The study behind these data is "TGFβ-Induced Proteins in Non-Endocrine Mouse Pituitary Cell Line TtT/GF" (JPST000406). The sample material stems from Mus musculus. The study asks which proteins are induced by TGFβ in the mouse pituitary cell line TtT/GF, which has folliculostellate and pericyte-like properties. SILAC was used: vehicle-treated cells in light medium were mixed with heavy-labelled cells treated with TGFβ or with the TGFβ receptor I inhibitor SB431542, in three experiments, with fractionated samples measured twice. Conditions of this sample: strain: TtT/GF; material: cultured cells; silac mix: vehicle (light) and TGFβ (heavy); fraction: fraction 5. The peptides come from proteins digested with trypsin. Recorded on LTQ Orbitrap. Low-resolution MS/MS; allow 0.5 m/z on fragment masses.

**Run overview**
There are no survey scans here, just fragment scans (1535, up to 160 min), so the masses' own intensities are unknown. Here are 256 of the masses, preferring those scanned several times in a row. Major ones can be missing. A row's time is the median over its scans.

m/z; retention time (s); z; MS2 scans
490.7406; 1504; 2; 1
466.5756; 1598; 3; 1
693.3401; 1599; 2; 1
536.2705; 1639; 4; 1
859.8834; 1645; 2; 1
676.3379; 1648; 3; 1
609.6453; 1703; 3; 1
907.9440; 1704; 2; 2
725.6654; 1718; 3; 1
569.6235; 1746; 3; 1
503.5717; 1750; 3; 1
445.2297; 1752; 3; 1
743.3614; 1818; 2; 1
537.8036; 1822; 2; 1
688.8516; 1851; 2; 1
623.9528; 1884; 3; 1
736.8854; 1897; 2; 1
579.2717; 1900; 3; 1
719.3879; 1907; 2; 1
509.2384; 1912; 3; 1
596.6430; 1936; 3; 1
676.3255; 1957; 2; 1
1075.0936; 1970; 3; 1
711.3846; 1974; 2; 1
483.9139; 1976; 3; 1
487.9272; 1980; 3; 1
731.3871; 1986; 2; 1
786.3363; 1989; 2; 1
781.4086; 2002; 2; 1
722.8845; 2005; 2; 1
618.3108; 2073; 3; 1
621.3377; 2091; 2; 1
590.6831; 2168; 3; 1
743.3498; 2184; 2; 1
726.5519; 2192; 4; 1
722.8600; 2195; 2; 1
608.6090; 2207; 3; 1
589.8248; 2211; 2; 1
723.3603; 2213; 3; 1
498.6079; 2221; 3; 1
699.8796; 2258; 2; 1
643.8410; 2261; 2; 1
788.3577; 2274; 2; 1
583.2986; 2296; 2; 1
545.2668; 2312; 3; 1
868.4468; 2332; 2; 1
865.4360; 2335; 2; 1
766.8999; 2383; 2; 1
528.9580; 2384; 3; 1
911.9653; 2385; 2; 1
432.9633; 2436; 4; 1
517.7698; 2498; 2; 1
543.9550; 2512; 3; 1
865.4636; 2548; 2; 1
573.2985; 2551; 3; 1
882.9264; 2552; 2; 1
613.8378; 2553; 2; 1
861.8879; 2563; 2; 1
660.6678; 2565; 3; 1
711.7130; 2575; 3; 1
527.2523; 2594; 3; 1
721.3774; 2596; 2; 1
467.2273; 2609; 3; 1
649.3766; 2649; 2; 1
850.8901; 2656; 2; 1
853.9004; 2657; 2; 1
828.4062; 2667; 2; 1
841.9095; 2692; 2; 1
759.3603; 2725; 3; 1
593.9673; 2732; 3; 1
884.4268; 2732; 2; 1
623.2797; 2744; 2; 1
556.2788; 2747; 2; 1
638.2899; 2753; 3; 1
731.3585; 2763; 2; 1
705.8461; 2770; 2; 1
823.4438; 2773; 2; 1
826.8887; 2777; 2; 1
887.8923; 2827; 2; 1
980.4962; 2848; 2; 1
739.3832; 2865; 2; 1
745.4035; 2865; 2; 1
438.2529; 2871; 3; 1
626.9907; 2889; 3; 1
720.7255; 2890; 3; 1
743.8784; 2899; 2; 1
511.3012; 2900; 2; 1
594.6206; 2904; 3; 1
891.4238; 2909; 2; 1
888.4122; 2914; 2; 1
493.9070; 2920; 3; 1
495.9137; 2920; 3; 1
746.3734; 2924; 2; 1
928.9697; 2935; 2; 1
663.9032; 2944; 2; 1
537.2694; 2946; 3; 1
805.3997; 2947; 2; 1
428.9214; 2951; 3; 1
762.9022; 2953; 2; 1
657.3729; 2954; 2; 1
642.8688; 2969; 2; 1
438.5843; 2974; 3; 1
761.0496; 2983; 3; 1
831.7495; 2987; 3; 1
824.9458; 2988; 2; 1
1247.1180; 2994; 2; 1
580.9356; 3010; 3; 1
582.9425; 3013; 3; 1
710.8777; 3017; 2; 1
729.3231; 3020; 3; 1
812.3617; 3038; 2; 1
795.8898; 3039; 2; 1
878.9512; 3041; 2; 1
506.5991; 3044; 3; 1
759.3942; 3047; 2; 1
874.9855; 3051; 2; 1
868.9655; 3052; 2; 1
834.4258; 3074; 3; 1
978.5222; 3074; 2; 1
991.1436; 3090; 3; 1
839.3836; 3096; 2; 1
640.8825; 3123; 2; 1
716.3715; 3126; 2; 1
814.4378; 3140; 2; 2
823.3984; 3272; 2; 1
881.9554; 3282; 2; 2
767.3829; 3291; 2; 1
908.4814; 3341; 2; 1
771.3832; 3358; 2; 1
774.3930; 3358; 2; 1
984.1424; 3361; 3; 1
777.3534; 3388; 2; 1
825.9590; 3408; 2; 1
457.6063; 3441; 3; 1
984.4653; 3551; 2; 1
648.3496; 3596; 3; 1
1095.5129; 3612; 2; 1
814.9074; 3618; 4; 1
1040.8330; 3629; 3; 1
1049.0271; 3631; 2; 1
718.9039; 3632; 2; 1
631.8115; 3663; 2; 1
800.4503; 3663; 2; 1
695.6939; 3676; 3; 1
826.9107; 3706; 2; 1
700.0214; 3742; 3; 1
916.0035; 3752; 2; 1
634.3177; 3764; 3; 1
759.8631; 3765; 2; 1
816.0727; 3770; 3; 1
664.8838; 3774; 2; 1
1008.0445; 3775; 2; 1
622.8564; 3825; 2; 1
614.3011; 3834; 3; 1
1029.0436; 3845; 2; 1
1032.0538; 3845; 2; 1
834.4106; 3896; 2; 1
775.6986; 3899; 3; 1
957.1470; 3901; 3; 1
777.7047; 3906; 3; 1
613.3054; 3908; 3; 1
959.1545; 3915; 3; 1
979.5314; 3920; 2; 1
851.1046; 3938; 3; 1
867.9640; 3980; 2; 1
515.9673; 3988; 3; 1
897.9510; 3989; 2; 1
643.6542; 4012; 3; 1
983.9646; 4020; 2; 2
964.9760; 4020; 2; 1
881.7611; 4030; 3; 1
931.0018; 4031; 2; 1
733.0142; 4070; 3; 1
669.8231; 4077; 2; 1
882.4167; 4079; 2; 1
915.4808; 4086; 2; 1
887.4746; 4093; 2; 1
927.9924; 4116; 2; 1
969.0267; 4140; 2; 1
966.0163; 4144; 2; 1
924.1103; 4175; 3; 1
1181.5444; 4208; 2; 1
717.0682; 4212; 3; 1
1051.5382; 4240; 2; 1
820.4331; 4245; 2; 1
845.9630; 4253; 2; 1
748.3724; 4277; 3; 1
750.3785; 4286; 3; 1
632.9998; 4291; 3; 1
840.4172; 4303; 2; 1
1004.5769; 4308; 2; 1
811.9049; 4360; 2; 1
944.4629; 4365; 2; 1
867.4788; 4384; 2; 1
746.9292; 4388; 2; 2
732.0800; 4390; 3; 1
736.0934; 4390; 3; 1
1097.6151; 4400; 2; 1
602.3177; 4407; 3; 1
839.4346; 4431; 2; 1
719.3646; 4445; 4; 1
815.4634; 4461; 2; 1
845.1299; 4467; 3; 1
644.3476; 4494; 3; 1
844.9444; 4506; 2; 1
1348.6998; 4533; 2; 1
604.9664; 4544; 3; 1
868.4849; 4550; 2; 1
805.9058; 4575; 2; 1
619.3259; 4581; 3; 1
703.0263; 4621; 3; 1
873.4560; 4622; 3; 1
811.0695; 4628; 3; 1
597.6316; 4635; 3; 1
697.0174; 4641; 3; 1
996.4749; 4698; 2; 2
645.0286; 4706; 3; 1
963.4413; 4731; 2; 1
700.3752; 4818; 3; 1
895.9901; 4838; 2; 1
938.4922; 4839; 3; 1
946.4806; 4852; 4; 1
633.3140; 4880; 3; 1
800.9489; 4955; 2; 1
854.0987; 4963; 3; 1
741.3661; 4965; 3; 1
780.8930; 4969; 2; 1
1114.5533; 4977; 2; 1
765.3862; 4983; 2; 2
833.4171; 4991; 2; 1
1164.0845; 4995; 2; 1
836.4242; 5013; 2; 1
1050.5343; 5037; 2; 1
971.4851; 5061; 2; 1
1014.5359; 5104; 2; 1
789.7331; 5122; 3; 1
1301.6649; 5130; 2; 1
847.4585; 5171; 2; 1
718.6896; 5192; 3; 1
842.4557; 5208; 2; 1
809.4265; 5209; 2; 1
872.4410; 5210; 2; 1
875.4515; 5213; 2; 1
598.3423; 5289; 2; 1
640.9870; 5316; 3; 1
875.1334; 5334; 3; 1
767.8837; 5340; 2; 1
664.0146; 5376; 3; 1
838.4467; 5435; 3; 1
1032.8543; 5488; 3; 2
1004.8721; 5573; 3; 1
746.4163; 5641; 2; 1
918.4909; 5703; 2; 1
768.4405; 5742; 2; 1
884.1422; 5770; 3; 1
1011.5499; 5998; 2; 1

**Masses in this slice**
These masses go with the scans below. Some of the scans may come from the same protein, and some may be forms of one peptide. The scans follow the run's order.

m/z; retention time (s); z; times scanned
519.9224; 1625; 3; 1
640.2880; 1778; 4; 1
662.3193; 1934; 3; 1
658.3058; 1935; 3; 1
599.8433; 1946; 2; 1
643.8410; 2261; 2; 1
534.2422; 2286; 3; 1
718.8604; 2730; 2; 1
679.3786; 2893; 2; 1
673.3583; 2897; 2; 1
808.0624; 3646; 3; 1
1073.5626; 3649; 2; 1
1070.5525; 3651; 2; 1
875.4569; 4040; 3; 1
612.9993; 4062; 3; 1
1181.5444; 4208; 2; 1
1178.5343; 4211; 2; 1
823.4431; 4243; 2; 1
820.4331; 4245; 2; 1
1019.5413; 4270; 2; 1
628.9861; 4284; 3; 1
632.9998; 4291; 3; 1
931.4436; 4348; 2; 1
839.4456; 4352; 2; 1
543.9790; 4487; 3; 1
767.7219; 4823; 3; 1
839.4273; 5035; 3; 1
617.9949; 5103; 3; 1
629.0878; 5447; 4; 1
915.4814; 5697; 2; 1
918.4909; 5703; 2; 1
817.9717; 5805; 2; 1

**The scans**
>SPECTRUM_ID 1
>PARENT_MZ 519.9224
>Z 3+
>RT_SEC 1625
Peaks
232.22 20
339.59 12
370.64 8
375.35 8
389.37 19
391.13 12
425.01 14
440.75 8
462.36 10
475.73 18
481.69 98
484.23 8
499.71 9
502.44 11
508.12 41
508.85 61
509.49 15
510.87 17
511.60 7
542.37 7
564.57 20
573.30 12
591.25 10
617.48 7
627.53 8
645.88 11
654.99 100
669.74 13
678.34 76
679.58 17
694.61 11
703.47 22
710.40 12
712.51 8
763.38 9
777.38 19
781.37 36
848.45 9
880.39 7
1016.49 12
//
Best candidate: DK(+6.02)YEPAAVSEHGDK(+6.02)
Posterior probability: 99%
Protein: Sodium/potassium-transporting ATPase subunit alpha-1 (Atp1a1, Q8VDN2)
Fragment ions:
y4 462.36
y5 591.25
y6 678.34
y7 777.38
y7++ 389.37
y8 848.45
y8++ 425.01
y10 1016.49
y10++ 508.85
y12++ 654.99
y13+++ 481.69
b4 542.37
b6 710.40
b7 781.37
b7++ 391.13
b8 880.39
b8++ 440.75
b9++ 484.23
b11++ 617.48
b13++ 703.47
y10-H2O++ 499.71
b7-H2O 763.38
y10+++ or y6++ 339.59
y11++ or y5-H2O 573.30
b12++ or y12-H2O++ 645.88

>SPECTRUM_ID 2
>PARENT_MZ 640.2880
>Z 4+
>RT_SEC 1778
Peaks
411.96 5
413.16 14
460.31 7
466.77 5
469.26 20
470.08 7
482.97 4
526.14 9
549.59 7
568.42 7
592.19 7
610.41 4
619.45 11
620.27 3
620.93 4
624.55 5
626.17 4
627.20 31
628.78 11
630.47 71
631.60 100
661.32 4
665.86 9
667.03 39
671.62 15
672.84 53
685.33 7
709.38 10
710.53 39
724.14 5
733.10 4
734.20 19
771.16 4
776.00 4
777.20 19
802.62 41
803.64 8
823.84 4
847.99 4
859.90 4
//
Best candidate: QTEALQNQAQHQEDDHSQMGTR(+6.02)
Posterior probability: 99%
Protein: Isoform 2 of Pyridoxal-dependent decarboxylase domain-containing protein 1 (Pdxdc1, Q99K01-2)
Fragment ions:
y6 685.33
y8++ 469.26
y17+++ 672.84
y18+++ 710.53
y19+++ 734.20
y20+++ 777.20
b4-NH3 413.16
b14-H2O++ 802.62

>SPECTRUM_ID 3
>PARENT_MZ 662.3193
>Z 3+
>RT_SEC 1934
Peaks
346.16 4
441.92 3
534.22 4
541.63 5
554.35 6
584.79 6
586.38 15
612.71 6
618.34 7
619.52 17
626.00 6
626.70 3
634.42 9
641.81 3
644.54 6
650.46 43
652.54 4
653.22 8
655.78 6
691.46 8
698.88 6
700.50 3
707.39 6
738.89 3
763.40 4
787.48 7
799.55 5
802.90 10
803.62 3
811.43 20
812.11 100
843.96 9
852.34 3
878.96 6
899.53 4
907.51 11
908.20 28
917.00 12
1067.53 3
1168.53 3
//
Best candidate: EVK(+6.02)PEEVTC(+57.02)SEHC(+57.02)LQK(+6.02)
Posterior probability: 99%
Protein: Mitochondrial import inner membrane translocase subunit Tim9 (Timm9, Q9WV98)
Fragment ions:
y4 554.35
y5 691.46
y7 907.51
y8 1067.53
y8++ 534.22
y9 1168.53
y9++ 584.79
y10++ 634.42
y11++ 698.88
y12++ 763.40
y13++ 812.11
y14++ 878.96
y14+++ 586.38
y15+++ 619.52
b15++ 917.00
y13-H2O++ 802.90
b6-H2O 700.50
b7-H2O 799.55
b12-H2O++ 707.39
b13-H2O++ 787.48
b14-H2O++ 843.96
b15-H2O++ 908.20

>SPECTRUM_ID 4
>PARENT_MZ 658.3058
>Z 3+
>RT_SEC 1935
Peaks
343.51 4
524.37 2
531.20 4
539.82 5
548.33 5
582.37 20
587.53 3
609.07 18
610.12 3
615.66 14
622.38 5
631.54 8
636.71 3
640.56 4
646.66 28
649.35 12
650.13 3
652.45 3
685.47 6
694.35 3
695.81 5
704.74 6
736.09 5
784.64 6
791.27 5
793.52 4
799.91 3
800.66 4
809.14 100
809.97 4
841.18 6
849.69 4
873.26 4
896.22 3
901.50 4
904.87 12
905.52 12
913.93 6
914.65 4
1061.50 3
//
Best candidate: EVKPEEVTC(+57.02)SEHC(+57.02)LQK
Posterior probability: 99%
Protein: Mitochondrial import inner membrane translocase subunit Tim9 (Timm9, Q9WV98)
Fragment ions:
y4 548.33
y5 685.47
y7 901.50
y8 1061.50
y10++ 631.54
y11++ 695.81
y13++ 809.14
y14++ 873.26
y15+++ 615.66
b6-H2O 694.35
b15-H2O++ 904.87

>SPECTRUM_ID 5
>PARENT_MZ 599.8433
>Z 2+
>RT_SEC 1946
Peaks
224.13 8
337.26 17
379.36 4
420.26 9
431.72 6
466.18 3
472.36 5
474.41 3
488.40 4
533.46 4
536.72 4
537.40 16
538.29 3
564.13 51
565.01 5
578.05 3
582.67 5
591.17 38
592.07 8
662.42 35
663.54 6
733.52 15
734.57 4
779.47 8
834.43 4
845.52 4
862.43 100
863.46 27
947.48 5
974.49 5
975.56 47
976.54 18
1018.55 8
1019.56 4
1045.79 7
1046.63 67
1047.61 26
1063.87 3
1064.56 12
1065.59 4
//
Best candidate: R(+6.02)QELEAELAK(+6.02)
Posterior probability: 99%
Protein: Plectin (Plec, Q9QXS1)
Fragment ions:
y2 224.13
y3 337.26
y4 466.18
y5 537.40
y7 779.47
b3 420.26
b4 533.46
b5 662.42
b6 733.52
b7 862.43
b7++ 431.72
b8 975.56
b9 1046.63
b7-NH3 845.52
a7 834.43
a8 947.48
y9-H2O or a9 1018.55
p-H2O++ 591.17
y5 isotope 538.29
b5 isotope 663.54
b6 isotope 734.57
b7 isotope 863.46
b8 isotope 976.54
b9 isotope 1047.61

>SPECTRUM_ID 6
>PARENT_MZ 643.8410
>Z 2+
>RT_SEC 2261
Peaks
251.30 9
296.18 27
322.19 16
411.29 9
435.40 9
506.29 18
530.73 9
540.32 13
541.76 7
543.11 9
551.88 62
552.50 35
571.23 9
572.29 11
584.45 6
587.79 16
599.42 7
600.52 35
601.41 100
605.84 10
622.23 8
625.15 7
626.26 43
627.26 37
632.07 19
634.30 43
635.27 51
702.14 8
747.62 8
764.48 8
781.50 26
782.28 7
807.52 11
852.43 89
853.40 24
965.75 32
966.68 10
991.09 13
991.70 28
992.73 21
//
Best candidate: IAHLAQIEDDR(+6.02)
Posterior probability: 99%
Protein: Structural maintenance of chromosomes flexible hinge domain-containing protein 1 (Smchd1, Q6P5D8)
Fragment ions:
y2 296.18
y3 411.29
y4 540.32
y6 781.50
y7 852.43
y8 965.75
y9++ 551.88
b3 322.19
b4 435.40
b5 506.29
b6 634.30
b7 747.62
b9 991.70
y6-NH3 764.48
p-H2O++ 635.27
y7 isotope 853.40
y8 isotope 966.68
b9 isotope 992.73

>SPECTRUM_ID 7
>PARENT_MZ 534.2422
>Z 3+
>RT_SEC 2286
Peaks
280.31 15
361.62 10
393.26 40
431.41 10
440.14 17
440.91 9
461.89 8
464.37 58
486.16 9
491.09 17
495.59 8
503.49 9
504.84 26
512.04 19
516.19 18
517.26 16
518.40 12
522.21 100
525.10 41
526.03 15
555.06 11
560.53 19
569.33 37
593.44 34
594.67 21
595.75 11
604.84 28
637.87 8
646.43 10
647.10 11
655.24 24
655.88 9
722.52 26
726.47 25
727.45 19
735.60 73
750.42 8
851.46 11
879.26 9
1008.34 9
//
Best candidate: MC(+57.02)GHTYEEEAIVR(+6.02)
Posterior probability: 99%
Protein: E3 SUMO-protein ligase NSE2 (Nsmce2, Q91VT1)
Fragment ions:
y2 280.31
y3 393.26
y4 464.37
y5 593.44
y6 722.52
y6++ 361.62
y7 851.46
y11++ 655.24
y12++ 735.60
b4 486.16
b6 750.42
b7 879.26
b7++ 440.14
b8 1008.34
b8++ 504.84
b9++ 569.33
b10++ 604.84
y11-H2O++ 646.43
y12-H2O++ 726.47
b7-H2O++ or y11-H2O+++ 431.41

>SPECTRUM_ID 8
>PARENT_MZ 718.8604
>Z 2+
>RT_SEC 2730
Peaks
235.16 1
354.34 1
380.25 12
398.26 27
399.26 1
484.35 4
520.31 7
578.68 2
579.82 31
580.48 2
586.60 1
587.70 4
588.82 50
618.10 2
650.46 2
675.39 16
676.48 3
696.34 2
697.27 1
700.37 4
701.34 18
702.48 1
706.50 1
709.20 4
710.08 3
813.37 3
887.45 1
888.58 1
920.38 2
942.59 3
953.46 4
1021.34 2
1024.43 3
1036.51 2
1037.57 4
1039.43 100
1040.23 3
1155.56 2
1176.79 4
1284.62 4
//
Best candidate: FLHPEVTEAMEK(+6.02)
Posterior probability: 99%
Protein: Ubiquitin-like protein 4A (Ubl4a, P21126)
Fragment ions:
y4 484.35
y7 813.37
y8 942.59
y9 1039.43
y9++ 520.31
y10 1176.79
y10++ 588.82
b3 398.26
b8 953.46
b9 1024.43
b10 1155.56
b11 1284.62
y10-H2O++ 579.82
b3-H2O 380.25
b3 isotope 399.26

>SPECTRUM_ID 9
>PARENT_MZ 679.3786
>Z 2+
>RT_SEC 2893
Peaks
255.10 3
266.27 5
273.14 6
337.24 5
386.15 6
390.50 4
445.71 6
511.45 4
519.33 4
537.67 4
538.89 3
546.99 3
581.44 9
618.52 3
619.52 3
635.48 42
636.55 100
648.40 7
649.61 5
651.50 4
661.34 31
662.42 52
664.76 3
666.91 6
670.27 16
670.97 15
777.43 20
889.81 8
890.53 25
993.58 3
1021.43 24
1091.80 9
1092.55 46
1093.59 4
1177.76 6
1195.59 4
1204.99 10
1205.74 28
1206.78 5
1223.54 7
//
Best candidate: R(+6.02)QVEEEIMALK(+6.02)
Posterior probability: 99%
Protein: Plectin (Plec, Q9QXS1)
Fragment ions:
y2 266.27
y3 337.24
y5 581.44
y10 1195.59
b3 390.50
b4 519.33
b5 648.40
b6 777.43
b7 890.53
b8 1021.43
b9 1092.55
b10 1205.74
b2-H2O 273.14
a8 993.58
p-H2O++ 670.27
b9 isotope 1093.59
b10 isotope 1206.78

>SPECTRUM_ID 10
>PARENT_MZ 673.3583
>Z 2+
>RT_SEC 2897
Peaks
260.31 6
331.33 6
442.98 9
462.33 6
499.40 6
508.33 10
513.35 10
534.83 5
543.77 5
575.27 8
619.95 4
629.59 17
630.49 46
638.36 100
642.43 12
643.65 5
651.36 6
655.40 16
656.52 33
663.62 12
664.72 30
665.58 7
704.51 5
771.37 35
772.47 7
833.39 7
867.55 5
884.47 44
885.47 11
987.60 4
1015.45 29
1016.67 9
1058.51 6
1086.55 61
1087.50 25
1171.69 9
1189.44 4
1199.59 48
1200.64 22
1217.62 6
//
Best candidate: RQVEEEIMALK
Posterior probability: 99%
Protein: Plectin (Plec, Q9QXS1)
Fragment ions:
y2 260.31
y3 331.33
y4 462.33
y5 575.27
y6 704.51
y7 833.39
b4 513.35
b5 642.43
b6 771.37
b7 884.47
b7++ 442.98
b8 1015.45
b8++ 508.33
b9 1086.55
b9++ 543.77
b10 1199.59
b7-NH3 867.55
a8 987.60
a9 1058.51
y10-H2O or a10 1171.69
p-H2O++ 664.72
b6 isotope 772.47
b7 isotope 885.47
b9 isotope 1087.50
b10 isotope 1200.64

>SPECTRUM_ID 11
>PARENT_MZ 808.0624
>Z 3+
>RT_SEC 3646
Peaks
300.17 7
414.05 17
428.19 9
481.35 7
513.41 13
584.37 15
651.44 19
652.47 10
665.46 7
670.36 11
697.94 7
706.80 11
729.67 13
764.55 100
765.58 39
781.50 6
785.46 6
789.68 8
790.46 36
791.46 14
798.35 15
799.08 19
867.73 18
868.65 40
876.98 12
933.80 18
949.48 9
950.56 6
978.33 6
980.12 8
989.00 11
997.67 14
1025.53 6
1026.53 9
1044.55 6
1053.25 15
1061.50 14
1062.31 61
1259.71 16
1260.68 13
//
Best candidate: IWEQIQPDLHTNAEC(+57.02)VATYK(+6.02)
Posterior probability: 90%
Protein: Aminoacyl tRNA synthase complex-interacting multifunctional protein 1 (Aimp1, P31230)
Fragment ions:
y9 1061.50
y12++ 706.80
y13++ 764.55
y15++ 876.98
y16++ 933.80
y17++ 997.67
y17+++ 665.46
y18++ 1062.31
b2 300.17
b5 670.36
b6 798.35
y9-NH3 1044.55
y12-H2O++ 697.94
b6-NH3 781.50

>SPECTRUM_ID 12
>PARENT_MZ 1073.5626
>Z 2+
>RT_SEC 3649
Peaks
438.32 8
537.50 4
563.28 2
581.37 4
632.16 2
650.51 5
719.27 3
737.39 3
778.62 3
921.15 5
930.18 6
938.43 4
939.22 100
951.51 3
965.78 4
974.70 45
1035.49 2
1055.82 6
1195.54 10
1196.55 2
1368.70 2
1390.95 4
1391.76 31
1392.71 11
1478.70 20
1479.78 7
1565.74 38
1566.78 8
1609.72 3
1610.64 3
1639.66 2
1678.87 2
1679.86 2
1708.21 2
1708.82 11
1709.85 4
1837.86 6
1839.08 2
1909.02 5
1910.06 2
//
Best candidate: VVAPTISSPVC(+57.02)QEQLVEAGR(+6.02)
Posterior probability: 99%
Protein: Talin-1 (Tln1, P26039)
Fragment ions:
y4 438.32
y5 537.50
y7 778.62
y9 1035.49
y10 1195.54
y12 1391.76
y13 1478.70
y14 1565.74
y15 1678.87
y17++ 939.22
y18++ 974.70
b6 581.37
b10 951.51
b13 1368.70
b15 1609.72
b16 1708.82
b17 1837.86
b18 1909.02
y17-H2O++ 930.18
b6-H2O 563.28
b8-H2O 737.39
y10 isotope 1196.55
y12 isotope 1392.71
y14 isotope 1566.78
b15 isotope 1610.64
y15 isotope 1679.86
b16 isotope 1709.85
b18 isotope 1910.06

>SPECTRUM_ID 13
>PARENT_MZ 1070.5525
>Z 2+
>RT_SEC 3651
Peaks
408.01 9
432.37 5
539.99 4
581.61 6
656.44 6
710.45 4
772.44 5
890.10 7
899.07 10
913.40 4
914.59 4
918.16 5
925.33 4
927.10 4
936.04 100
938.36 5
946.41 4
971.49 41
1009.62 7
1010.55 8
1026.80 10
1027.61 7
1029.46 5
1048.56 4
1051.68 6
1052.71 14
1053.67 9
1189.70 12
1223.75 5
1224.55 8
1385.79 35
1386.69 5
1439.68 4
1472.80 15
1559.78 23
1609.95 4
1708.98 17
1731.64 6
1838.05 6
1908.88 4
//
Against scan 12, the neutral mass is about 6.02 Da lighter. Shared peaks include that scan's b6, b15, b16 and b17. Moved by the same mass: scan 12's y4 to 432.37, y7 to 772.44, y10 to 1189.70, y12 to 1385.79, y13 to 1472.80.
Best candidate: VVAPTISSPVC(+57.02)QEQLVEAGR
Posterior probability: 99%
Protein: Talin-1 (Tln1, P26039)
Fragment ions:
y4 432.37
y7 772.44
y10 1189.70
y12 1385.79
y13 1472.80
y14 1559.78
y17++ 936.04
y18++ 971.49
b6 581.61
b15 1609.95
b16 1708.98
b17 1838.05
y17-H2O++ 927.10
y12 isotope 1386.69

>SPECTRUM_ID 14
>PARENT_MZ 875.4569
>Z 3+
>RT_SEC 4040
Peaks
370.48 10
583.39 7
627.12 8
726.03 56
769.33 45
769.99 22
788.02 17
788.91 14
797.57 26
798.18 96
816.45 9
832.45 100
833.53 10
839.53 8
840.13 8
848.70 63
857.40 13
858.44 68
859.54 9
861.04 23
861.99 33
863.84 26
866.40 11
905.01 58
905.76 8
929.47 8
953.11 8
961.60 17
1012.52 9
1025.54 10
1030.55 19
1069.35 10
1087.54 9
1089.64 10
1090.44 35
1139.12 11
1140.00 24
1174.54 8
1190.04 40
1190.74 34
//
Best candidate: NMTVEQLLTGSPTSPTVEPEK(+6.02)PTR(+6.02)
Posterior probability: 99%
Protein: (E3-independent) E2 ubiquitin-conjugating enzyme UBE2O (Ube2o, Q6ZPJ3)
Fragment ions:
y6++ 370.48
y10++ 583.39
y13++ 726.03
y14++ 769.33
y15++ 798.18
y16++ 848.70
y17++ 905.01
y18++ 961.60
y19++ 1025.54
y20++ 1090.44
y21++ 1140.00
y22++ 1190.04
b7 816.45
b8 929.47
b9 1030.55
b10 1087.54
b11 1174.54
y16-H2O++ 839.53
b9-H2O 1012.52

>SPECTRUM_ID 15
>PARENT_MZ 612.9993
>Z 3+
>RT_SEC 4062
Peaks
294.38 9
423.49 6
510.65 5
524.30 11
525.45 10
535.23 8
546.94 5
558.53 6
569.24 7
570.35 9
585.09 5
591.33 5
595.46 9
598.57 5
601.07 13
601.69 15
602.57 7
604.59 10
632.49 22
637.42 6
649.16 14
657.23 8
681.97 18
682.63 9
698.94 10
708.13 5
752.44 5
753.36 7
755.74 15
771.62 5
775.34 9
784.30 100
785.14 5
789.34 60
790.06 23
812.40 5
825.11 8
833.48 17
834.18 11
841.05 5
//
Best candidate: GNVGFVFTK(+6.02)EDLTEIR(+6.02)
Posterior probability: 99%
Protein: Large ribosomal subunit protein uL10 (Rplp0, P14869)
Fragment ions:
y2 294.38
y4 524.30
y5 637.42
y6 752.44
y10++ 632.49
y11++ 681.97
y12++ 755.74
y13++ 784.30
y14++ 833.48
b11++ 601.07
b12++ 657.23
b13++ 708.13
b13-H2O++ 698.94

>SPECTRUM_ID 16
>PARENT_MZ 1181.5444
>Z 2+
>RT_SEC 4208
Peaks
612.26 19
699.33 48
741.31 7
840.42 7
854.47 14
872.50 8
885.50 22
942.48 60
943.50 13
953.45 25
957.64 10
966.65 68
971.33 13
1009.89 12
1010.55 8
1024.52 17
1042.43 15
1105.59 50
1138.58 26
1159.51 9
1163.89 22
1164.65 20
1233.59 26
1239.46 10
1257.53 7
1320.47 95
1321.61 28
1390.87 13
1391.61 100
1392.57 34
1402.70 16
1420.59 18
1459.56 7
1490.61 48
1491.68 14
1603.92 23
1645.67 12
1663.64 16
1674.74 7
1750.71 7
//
Best candidate: LTESPC(+57.02)ALVASQYGWSGNMER(+6.02)
Posterior probability: 99%
Protein: Endoplasmin (Hsp90b1, P08113)
Fragment ions:
y5 612.26
y6 699.33
y7 885.50
y8 942.48
y9 1105.59
y10 1233.59
y11 1320.47
y12 1391.61
y13 1490.61
y14 1603.92
y15 1674.74
y17++ 966.65
y18++ 1009.89
b8 872.50
b9 971.33
b10 1042.43
b12 1257.53
b13 1420.59
b15 1663.64
b16 1750.71
y17-H2O++ 957.64
b7-H2O 741.31
b8-H2O 854.47
b9-H2O 953.45
b10-H2O 1024.52
b12-H2O 1239.46
b13-H2O 1402.70
b14-H2O 1459.56
b15-H2O 1645.67
y11 isotope 1321.61
y12 isotope 1392.57
y13 isotope 1491.68

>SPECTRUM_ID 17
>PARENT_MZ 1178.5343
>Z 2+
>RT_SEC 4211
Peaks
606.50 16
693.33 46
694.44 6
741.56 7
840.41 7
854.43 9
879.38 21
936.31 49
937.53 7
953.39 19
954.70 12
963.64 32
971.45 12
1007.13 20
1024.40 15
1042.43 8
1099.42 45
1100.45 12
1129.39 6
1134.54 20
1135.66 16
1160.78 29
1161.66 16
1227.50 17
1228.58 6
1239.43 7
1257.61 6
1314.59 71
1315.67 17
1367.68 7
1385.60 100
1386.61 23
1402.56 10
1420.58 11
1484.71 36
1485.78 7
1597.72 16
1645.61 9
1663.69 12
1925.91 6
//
Relative to scan 16, the neutral mass is about 6.02 Da lighter. The peaks in common include scan 16's b9, b10, b12, b13 and b15. Shifted by that mass: that scan's y6 to 693.33, y7 to 879.38, y8 to 936.31, y9 to 1099.42, y10 to 1227.50.
Best candidate: LTESPC(+57.02)ALVASQYGWSGNMER
Posterior probability: 99%
Protein: Endoplasmin (Hsp90b1, P08113)
Fragment ions:
y6 693.33
y7 879.38
y8 936.31
y9 1099.42
y10 1227.50
y11 1314.59
y12 1385.60
y13 1484.71
y14 1597.72
y17 1925.91
y17++ 963.64
y18++ 1007.13
b9 971.45
b10 1042.43
b11 1129.39
b12 1257.61
b13 1420.58
b15 1663.69
y12-H2O 1367.68
y17-H2O++ 954.70
b8-H2O 854.43
b9-H2O 953.39
b10-H2O 1024.40
b12-H2O 1239.43
b13-H2O 1402.56
b15-H2O 1645.61
y6 isotope 694.44
y9 isotope 1100.45
y10 isotope 1228.58
y11 isotope 1315.67
y12 isotope 1386.61
y13 isotope 1485.78

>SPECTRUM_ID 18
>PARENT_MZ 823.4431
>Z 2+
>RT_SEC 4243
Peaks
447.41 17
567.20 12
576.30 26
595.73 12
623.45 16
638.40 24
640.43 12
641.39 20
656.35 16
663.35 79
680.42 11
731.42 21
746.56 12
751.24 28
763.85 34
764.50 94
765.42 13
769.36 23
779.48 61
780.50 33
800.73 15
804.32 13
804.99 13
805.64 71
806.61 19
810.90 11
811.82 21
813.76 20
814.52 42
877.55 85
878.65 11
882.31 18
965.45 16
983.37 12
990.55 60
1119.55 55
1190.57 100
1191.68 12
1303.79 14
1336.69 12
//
Best candidate: ALSAIAELLTSEHER(+6.02)
Posterior probability: 99%
Protein: Catenin delta-1 (Ctnnd1, P30999)
Fragment ions:
y3 447.41
y4 576.30
y5 663.35
y6 764.50
y7 877.55
y8 990.55
y9 1119.55
y10 1190.57
y11 1303.79
y13++ 731.42
b7 656.35
b8 769.36
b9 882.31
b10 983.37
b13 1336.69
b7-H2O 638.40
b10-H2O 965.45
p-H2O++ 814.52
y6 isotope 765.42
y7 isotope 878.65
y10 isotope 1191.68

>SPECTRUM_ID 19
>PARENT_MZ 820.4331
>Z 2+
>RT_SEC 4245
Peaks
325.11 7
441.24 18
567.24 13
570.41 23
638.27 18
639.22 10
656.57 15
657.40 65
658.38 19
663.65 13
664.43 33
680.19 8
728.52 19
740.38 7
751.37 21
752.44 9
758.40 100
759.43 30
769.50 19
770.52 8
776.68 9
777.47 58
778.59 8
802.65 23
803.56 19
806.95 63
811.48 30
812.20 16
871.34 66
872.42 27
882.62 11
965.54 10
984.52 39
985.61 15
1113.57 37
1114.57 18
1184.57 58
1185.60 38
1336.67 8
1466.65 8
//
Against scan 18, this peptide measures about 6.02 Da lighter. Shared peaks include scan 18's b7, b8, b9 and b13. Shifted by that mass: scan 18's y3 to 441.24, y4 to 570.41, y5 to 657.40, y6 to 758.40, y7 to 871.34.
Best candidate: ALSAIAELLTSEHER
Posterior probability: 99%
Protein: Catenin delta-1 (Ctnnd1, P30999)
Fragment ions:
y3 441.24
y4 570.41
y5 657.40
y6 758.40
y7 871.34
y8 984.52
y9 1113.57
y10 1184.57
y13++ 728.52
b7 656.57
b8 769.50
b9 882.62
b13 1336.67
y6-H2O 740.38
b4-H2O 325.11
b10-H2O 965.54
p-H2O++ 811.48
y5 isotope 658.38
y6 isotope 759.43
b8 isotope 770.52
y7 isotope 872.42
y8 isotope 985.61
y9 isotope 1114.57
y10 isotope 1185.60

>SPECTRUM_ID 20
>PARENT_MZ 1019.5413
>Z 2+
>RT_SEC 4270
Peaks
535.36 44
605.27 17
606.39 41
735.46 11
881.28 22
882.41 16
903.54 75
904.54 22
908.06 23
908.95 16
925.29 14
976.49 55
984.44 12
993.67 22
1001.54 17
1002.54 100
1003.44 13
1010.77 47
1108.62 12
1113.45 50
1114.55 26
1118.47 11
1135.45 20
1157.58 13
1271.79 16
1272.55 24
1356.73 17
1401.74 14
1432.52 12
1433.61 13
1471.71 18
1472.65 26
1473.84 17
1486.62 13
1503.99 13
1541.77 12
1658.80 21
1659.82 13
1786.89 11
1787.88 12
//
Best candidate: QLAALGQNEPLPAEAPWAR(+6.02)
Posterior probability: 90%
Protein: Rho guanine nucleotide exchange factor 2 (Arhgef2, Q60875)
Fragment ions:
y4 535.36
y5 606.39
y6 735.46
y8 903.54
y10 1113.45
y12 1356.73
y14 1541.77
b17 1786.89
p-H2O++ 1010.77
y8 isotope 904.54
y10 isotope 1114.55
b17 isotope 1787.88

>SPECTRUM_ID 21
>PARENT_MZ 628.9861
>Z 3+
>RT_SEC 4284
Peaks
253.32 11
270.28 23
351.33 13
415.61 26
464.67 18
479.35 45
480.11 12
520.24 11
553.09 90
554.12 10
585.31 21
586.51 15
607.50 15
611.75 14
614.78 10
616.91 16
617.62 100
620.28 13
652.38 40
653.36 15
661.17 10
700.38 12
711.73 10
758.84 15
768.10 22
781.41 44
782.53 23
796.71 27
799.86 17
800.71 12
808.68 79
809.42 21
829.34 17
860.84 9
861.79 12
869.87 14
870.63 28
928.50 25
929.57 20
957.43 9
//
Best candidate: IRPGEFEQFESTIGFK
Posterior probability: 99%
Protein: Band 4.1-like protein 3 (Epb41l3, Q9WV92)
Fragment ions:
y3 351.33
y6 652.38
y7 781.41
y8 928.50
y8++ 464.67
y14++ 808.68
b2 270.28
b6 700.38
b7 829.34
b8 957.43
b8++ 479.35
b9++ 553.09
b10++ 617.62
b11++ 661.17
b12++ 711.73
b13++ 768.10
b14++ 796.71
b15++ 869.87
b13-H2O++ 758.84
y6 isotope 653.36
y7 isotope 782.53

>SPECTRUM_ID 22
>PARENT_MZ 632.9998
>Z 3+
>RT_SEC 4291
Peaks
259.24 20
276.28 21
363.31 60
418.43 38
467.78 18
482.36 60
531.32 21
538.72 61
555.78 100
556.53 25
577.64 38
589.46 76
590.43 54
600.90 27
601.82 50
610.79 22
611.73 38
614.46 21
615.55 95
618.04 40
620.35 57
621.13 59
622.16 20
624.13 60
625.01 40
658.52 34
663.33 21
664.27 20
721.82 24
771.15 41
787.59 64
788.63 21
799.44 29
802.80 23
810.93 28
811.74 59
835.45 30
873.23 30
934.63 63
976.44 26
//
Best candidate: IR(+6.02)PGEFEQFESTIGFK(+6.02)
Posterior probability: 99%
Protein: Band 4.1-like protein 3 (Epb41l3, Q9WV92)
Fragment ions:
y6 658.52
y7 787.59
y8 934.63
y8++ 467.78
y14++ 811.74
b2 276.28
b7 835.45
b7++ 418.43
b8++ 482.36
b9++ 555.78
b10++ 620.35
b13++ 771.15
b14++ 799.44
b15++ 873.23
b2-NH3 259.24
y7 isotope 788.63

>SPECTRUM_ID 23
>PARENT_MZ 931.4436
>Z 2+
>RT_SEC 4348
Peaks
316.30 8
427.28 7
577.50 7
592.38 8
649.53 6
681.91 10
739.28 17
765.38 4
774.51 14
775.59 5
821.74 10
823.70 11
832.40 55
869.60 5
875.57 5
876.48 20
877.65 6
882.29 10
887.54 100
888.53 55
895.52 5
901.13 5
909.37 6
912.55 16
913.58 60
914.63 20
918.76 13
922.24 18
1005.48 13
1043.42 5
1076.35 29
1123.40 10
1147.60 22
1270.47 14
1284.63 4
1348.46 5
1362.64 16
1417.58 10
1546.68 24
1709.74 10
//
Best candidate: VVWDSQAAEHFFEYK(+6.02)
Posterior probability: 99%
Protein: Chitinase domain-containing protein 1 (Chid1, Q922Q9)
Fragment ions:
y2 316.30
y4 592.38
y5 739.28
y6 876.48
y7 1005.48
y8 1076.35
y9 1147.60
y11 1362.64
y11++ 681.91
y13++ 832.40
y14++ 882.29
b10 1123.40
b11 1270.47
b12 1417.58
b13 1546.68
b14 1709.74
y3-H2O 427.28
p-H2O++ 922.24
y6 isotope 877.65

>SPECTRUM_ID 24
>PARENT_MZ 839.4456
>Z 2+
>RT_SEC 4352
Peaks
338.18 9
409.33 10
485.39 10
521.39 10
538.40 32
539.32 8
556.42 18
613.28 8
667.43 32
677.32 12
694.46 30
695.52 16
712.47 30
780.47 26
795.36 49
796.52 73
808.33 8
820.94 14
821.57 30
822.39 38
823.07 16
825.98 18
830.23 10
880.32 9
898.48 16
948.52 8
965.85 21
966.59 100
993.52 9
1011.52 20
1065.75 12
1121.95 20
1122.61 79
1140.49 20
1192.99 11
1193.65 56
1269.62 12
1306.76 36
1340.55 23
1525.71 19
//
Best candidate: GTNVIAGVWLEEAGQK(+6.02)
Posterior probability: 99%
Protein: Plectin (Plec, Q9QXS1)
Fragment ions:
y3 338.18
y4 409.33
y5 538.40
y6 667.43
y7 780.47
y8 966.59
y9 1065.75
y10 1122.61
y11 1193.65
y12 1306.76
b5 485.39
b6 556.42
b7 613.28
b8 712.47
b9 898.48
b10 1011.52
b11 1140.49
b12 1269.62
b13 1340.55
b15 1525.71
y5-NH3 521.39
y8-H2O 948.52
b9-H2O 880.32
b10-H2O 993.52
b8-H2O or y13-H2O++ 694.46
p-H2O++ 830.23

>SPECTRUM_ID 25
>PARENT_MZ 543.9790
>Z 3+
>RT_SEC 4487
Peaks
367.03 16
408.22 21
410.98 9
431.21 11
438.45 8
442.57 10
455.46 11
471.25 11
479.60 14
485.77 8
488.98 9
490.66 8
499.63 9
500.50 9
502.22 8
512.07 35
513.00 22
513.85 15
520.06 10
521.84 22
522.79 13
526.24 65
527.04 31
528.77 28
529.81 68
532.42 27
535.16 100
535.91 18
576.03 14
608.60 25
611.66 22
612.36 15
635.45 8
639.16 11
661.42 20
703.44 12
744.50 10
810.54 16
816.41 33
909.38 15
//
Best candidate: LAGTQPLEVLEAVQR(+6.02)
Posterior probability: 85%
Runners-up: anything else (15%)
Protein: Ubiquitin-like modifier-activating enzyme 1 (Uba1, Q02053)
Fragment ions:
y3 408.22
y5 608.60
y7++ 410.98
b5 471.25
b8 810.54
b9++ 455.46
b10++ 512.07
b13++ 661.42
y6-H2O 703.44

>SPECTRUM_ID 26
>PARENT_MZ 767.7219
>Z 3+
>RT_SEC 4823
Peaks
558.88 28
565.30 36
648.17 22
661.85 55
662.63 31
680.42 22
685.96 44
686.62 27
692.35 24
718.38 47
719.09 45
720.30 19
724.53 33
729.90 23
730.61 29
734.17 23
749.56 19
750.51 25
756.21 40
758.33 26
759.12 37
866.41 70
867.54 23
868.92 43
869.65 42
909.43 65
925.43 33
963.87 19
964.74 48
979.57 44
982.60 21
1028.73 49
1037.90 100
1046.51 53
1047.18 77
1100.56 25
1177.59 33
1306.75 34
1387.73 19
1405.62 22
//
Best candidate: LNEQYEHASIHLWDLLEGK(+6.02)
Posterior probability: 99%
Protein: Caprin-1 (Caprin1, Q60865)
Fragment ions:
y5 565.30
y6 680.42
y7 866.41
y8 979.57
y9++ 558.88
y12 1387.73
y15++ 909.43
b5 648.17
b11++ 661.85
b12++ 718.38
b14++ 868.92
b15++ 925.43
b17++ 1046.51
y16-H2O++ 963.87
y7 isotope 867.54

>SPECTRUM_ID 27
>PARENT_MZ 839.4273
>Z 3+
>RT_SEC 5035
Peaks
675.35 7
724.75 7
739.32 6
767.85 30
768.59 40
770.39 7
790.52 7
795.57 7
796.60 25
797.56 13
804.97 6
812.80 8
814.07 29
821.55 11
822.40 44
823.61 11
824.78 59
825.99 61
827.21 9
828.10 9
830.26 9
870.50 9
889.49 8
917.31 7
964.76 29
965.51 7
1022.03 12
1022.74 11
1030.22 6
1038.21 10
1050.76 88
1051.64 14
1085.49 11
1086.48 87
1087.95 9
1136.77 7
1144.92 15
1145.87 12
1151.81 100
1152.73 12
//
Best candidate: TLMAGDSTLSTVTHVIVDEVHER(+6.02)
Posterior probability: 90%
Protein: 3'-5' RNA helicase YTHDC2 (Ythdc2, B2RR83)
Fragment ions:
y5 675.35
y6 790.52
y7 889.49
y13++ 770.39
y14++ 814.07
y15++ 870.50
y17++ 964.76
y18++ 1022.03
y19++ 1050.76
y20++ 1086.48
y21++ 1151.81
y14-H2O++ 804.97

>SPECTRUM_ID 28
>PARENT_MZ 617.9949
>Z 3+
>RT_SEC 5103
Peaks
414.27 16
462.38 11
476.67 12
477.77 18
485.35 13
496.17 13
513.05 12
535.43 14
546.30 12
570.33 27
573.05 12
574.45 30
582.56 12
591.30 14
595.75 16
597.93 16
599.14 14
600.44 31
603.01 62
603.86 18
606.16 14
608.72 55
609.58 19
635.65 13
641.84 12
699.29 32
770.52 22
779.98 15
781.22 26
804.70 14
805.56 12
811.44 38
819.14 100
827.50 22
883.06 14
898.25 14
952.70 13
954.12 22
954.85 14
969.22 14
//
Best candidate: MVGGIAQIIAAQEEM(+15.99)LR(+6.02)
Posterior probability: 99%
Protein: Talin-1 (Tln1, P26039)
Fragment ions:
y4 570.33
y5 699.29
y6++ 414.27
y7 898.25
y8 969.22
y8++ 485.35
y15++ 811.44
b10++ 477.77
b13++ 641.84
b15++ 779.98
b16-H2O++ or y6 827.50

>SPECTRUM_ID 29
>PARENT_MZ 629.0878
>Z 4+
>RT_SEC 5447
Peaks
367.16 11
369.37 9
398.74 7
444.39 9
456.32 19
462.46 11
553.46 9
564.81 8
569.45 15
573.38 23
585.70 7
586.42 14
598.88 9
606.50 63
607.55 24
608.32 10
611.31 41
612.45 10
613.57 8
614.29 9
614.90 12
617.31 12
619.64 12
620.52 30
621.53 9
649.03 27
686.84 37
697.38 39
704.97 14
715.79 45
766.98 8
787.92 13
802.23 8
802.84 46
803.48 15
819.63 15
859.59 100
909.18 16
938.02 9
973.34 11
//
Best candidate: AMESHK(+6.02)DEFTIIPVLVGALSESK(+6.02)
Posterior probability: 90%
Protein: Protein MEMO1 (Memo1, Q91VH6)
Fragment ions:
y3 369.37
y4 456.32
y5 569.45
y7 697.38
y8++ 398.74
y11++ 553.46
b12++ 704.97
b14++ 802.84
b15++ 859.59
b16++ 909.18
b16+++ 606.50
b18++ 973.34
b19+++ 686.84
b20+++ 715.79

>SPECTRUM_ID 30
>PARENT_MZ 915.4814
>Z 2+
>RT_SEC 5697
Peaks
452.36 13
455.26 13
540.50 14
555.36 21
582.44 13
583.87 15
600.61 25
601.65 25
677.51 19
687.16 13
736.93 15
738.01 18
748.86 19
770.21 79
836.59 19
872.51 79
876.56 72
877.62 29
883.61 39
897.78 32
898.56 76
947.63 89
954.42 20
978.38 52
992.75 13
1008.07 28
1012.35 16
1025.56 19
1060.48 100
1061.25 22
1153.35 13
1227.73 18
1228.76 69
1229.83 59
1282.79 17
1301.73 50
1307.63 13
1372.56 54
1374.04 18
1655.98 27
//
Relative to scan 28, this peptide measures about 22.01 Da lighter. Moved by the same mass: that scan's y5 to 677.51, y7 to 876.56, y8 to 947.63.
Best candidate: MVGGIAQIIAAQEEMLR
Posterior probability: 99%
Protein: Talin-1 (Tln1, P26039)
Fragment ions:
y5 677.51
y7 876.56
y8 947.63
y9 1060.48
y11 1301.73
y12 1372.56
y12++ 687.16
b9 883.61
b10 954.42
b11 1025.56
b13 1282.79
b16 1655.98
y7 isotope 877.62

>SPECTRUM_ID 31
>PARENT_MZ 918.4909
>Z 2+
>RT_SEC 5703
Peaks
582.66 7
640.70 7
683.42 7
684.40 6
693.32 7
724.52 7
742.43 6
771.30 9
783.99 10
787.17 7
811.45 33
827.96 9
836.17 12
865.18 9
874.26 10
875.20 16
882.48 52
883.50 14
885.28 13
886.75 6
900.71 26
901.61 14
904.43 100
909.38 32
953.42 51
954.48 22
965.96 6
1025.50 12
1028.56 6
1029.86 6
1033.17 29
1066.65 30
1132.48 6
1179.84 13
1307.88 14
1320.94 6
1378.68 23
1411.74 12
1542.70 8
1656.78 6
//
Relative to scan 30, this peptide measures about 6.02 Da heavier. The peaks in common include scan 30's b11. Shifted by that mass: that scan's y5 to 683.42, y7 to 882.48, y8 to 953.42, y9 to 1066.65, y11 to 1307.88.
Best candidate: MVGGIAQIIAAQEEMLR(+6.02)
Posterior probability: 99%
Protein: Talin-1 (Tln1, P26039)
Fragment ions:
y5 683.42
y6 811.45
y7 882.48
y8 953.42
y9 1066.65
y10 1179.84
y11 1307.88
y12 1378.68
b11 1025.50
b14 1411.74
b15 1542.70
a8 742.43
p-H2O++ 909.38

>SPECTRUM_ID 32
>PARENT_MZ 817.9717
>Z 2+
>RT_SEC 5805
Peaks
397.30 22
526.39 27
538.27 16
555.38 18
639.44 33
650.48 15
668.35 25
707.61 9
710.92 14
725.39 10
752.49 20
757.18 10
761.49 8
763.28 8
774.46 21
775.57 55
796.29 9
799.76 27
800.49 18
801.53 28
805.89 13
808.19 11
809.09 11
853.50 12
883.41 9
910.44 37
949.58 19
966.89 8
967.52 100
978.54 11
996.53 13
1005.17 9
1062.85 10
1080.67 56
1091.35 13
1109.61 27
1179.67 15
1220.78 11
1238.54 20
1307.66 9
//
Best candidate: TLLQVLGGTLLESER(+6.02)
Posterior probability: 99%
Protein: Nucleolar protein 9 (Nop9, Q8BMC4)
Fragment ions:
y3 397.30
y4 526.39
y5 639.44
y6 752.49
y7 853.50
y8 910.44
y9 967.52
y10 1080.67
y11 1179.67
y12 1307.66
y13++ 710.92
b5 555.38
b6 668.35
b7 725.39
b9 883.41
b10 996.53
b11 1109.61
y9-H2O 949.58
b5-NH3 538.27
b6-H2O 650.48
b10-H2O 978.54
b12-H2O 1220.78

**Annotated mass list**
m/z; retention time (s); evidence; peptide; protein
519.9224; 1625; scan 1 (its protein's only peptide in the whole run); DK(+6.02)YEPAAVSEHGDK(+6.02); Atp1a1 (rests on one peptide)
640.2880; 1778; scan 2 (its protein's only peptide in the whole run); QTEALQNQAQHQEDDHSQMGTR(+6.02); Pdxdc1 (rests on one peptide)
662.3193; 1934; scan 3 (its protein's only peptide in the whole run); EVK(+6.02)PEEVTC(+57.02)SEHC(+57.02)LQK(+6.02); Timm9 (rests on one peptide)
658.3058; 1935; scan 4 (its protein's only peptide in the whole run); EVKPEEVTC(+57.02)SEHC(+57.02)LQK; Timm9 (rests on one peptide)
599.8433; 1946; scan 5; R(+6.02)QELEAELAK(+6.02); Plec
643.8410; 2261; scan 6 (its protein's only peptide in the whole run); IAHLAQIEDDR(+6.02); Smchd1 (rests on one peptide)
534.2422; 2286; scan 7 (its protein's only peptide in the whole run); MC(+57.02)GHTYEEEAIVR(+6.02); Nsmce2 (rests on one peptide)
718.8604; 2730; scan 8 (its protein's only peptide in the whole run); FLHPEVTEAMEK(+6.02); Ubl4a (rests on one peptide)
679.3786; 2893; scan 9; R(+6.02)QVEEEIMALK(+6.02); Plec
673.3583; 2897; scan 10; RQVEEEIMALK; Plec
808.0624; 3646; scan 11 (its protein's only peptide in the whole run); IWEQIQPDLHTNAEC(+57.02)VATYK(+6.02); Aimp1 (rests on one peptide)
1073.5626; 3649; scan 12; VVAPTISSPVC(+57.02)QEQLVEAGR(+6.02); Tln1
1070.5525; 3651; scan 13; VVAPTISSPVC(+57.02)QEQLVEAGR; Tln1
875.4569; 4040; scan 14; NMTVEQLLTGSPTSPTVEPEK(+6.02)PTR(+6.02); Ube2o
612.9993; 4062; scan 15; GNVGFVFTK(+6.02)EDLTEIR(+6.02); Rplp0
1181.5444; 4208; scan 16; LTESPC(+57.02)ALVASQYGWSGNMER(+6.02); Hsp90b1
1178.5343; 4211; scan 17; LTESPC(+57.02)ALVASQYGWSGNMER; Hsp90b1
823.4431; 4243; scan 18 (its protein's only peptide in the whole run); ALSAIAELLTSEHER(+6.02); Ctnnd1 (rests on one peptide)
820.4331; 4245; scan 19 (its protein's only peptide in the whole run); ALSAIAELLTSEHER; Ctnnd1 (rests on one peptide)
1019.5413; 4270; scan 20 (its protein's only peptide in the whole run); QLAALGQNEPLPAEAPWAR(+6.02); Arhgef2 (rests on one peptide)
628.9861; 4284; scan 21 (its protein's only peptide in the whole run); IRPGEFEQFESTIGFK; Epb41l3 (rests on one peptide)
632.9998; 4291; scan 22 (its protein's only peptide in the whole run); IR(+6.02)PGEFEQFESTIGFK(+6.02); Epb41l3 (rests on one peptide)
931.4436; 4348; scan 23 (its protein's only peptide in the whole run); VVWDSQAAEHFFEYK(+6.02); Chid1 (rests on one peptide)
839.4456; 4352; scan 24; GTNVIAGVWLEEAGQK(+6.02); Plec
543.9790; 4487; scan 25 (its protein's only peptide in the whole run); LAGTQPLEVLEAVQR(+6.02); Uba1 (rests on one peptide)
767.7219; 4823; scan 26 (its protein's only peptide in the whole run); LNEQYEHASIHLWDLLEGK(+6.02); Caprin1 (rests on one peptide)
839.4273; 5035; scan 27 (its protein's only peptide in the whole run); TLMAGDSTLSTVTHVIVDEVHER(+6.02); Ythdc2 (rests on one peptide)
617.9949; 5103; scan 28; MVGGIAQIIAAQEEM(+15.99)LR(+6.02); Tln1
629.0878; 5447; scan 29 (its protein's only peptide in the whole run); AMESHK(+6.02)DEFTIIPVLVGALSESK(+6.02); Memo1 (rests on one peptide)
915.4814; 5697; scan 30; MVGGIAQIIAAQEEMLR; Tln1
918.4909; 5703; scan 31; MVGGIAQIIAAQEEMLR(+6.02); Tln1
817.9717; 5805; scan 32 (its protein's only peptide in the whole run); TLLQVLGGTLLESER(+6.02); Nop9 (rests on one peptide)

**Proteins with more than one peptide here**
- Scans 5, 9, 10 and 24: 3 peptides of Plectin (Plec, Q9QXS1). These scans cover residues 1895-1904, 2066-2076 and 3166-3181 of its 4691 residues.
- Scans 12, 13, 28, 30 and 31: 2 peptides of Talin-1 (Tln1, P26039). These scans cover residues 722-741 and 2494-2510 of its 2541 residues.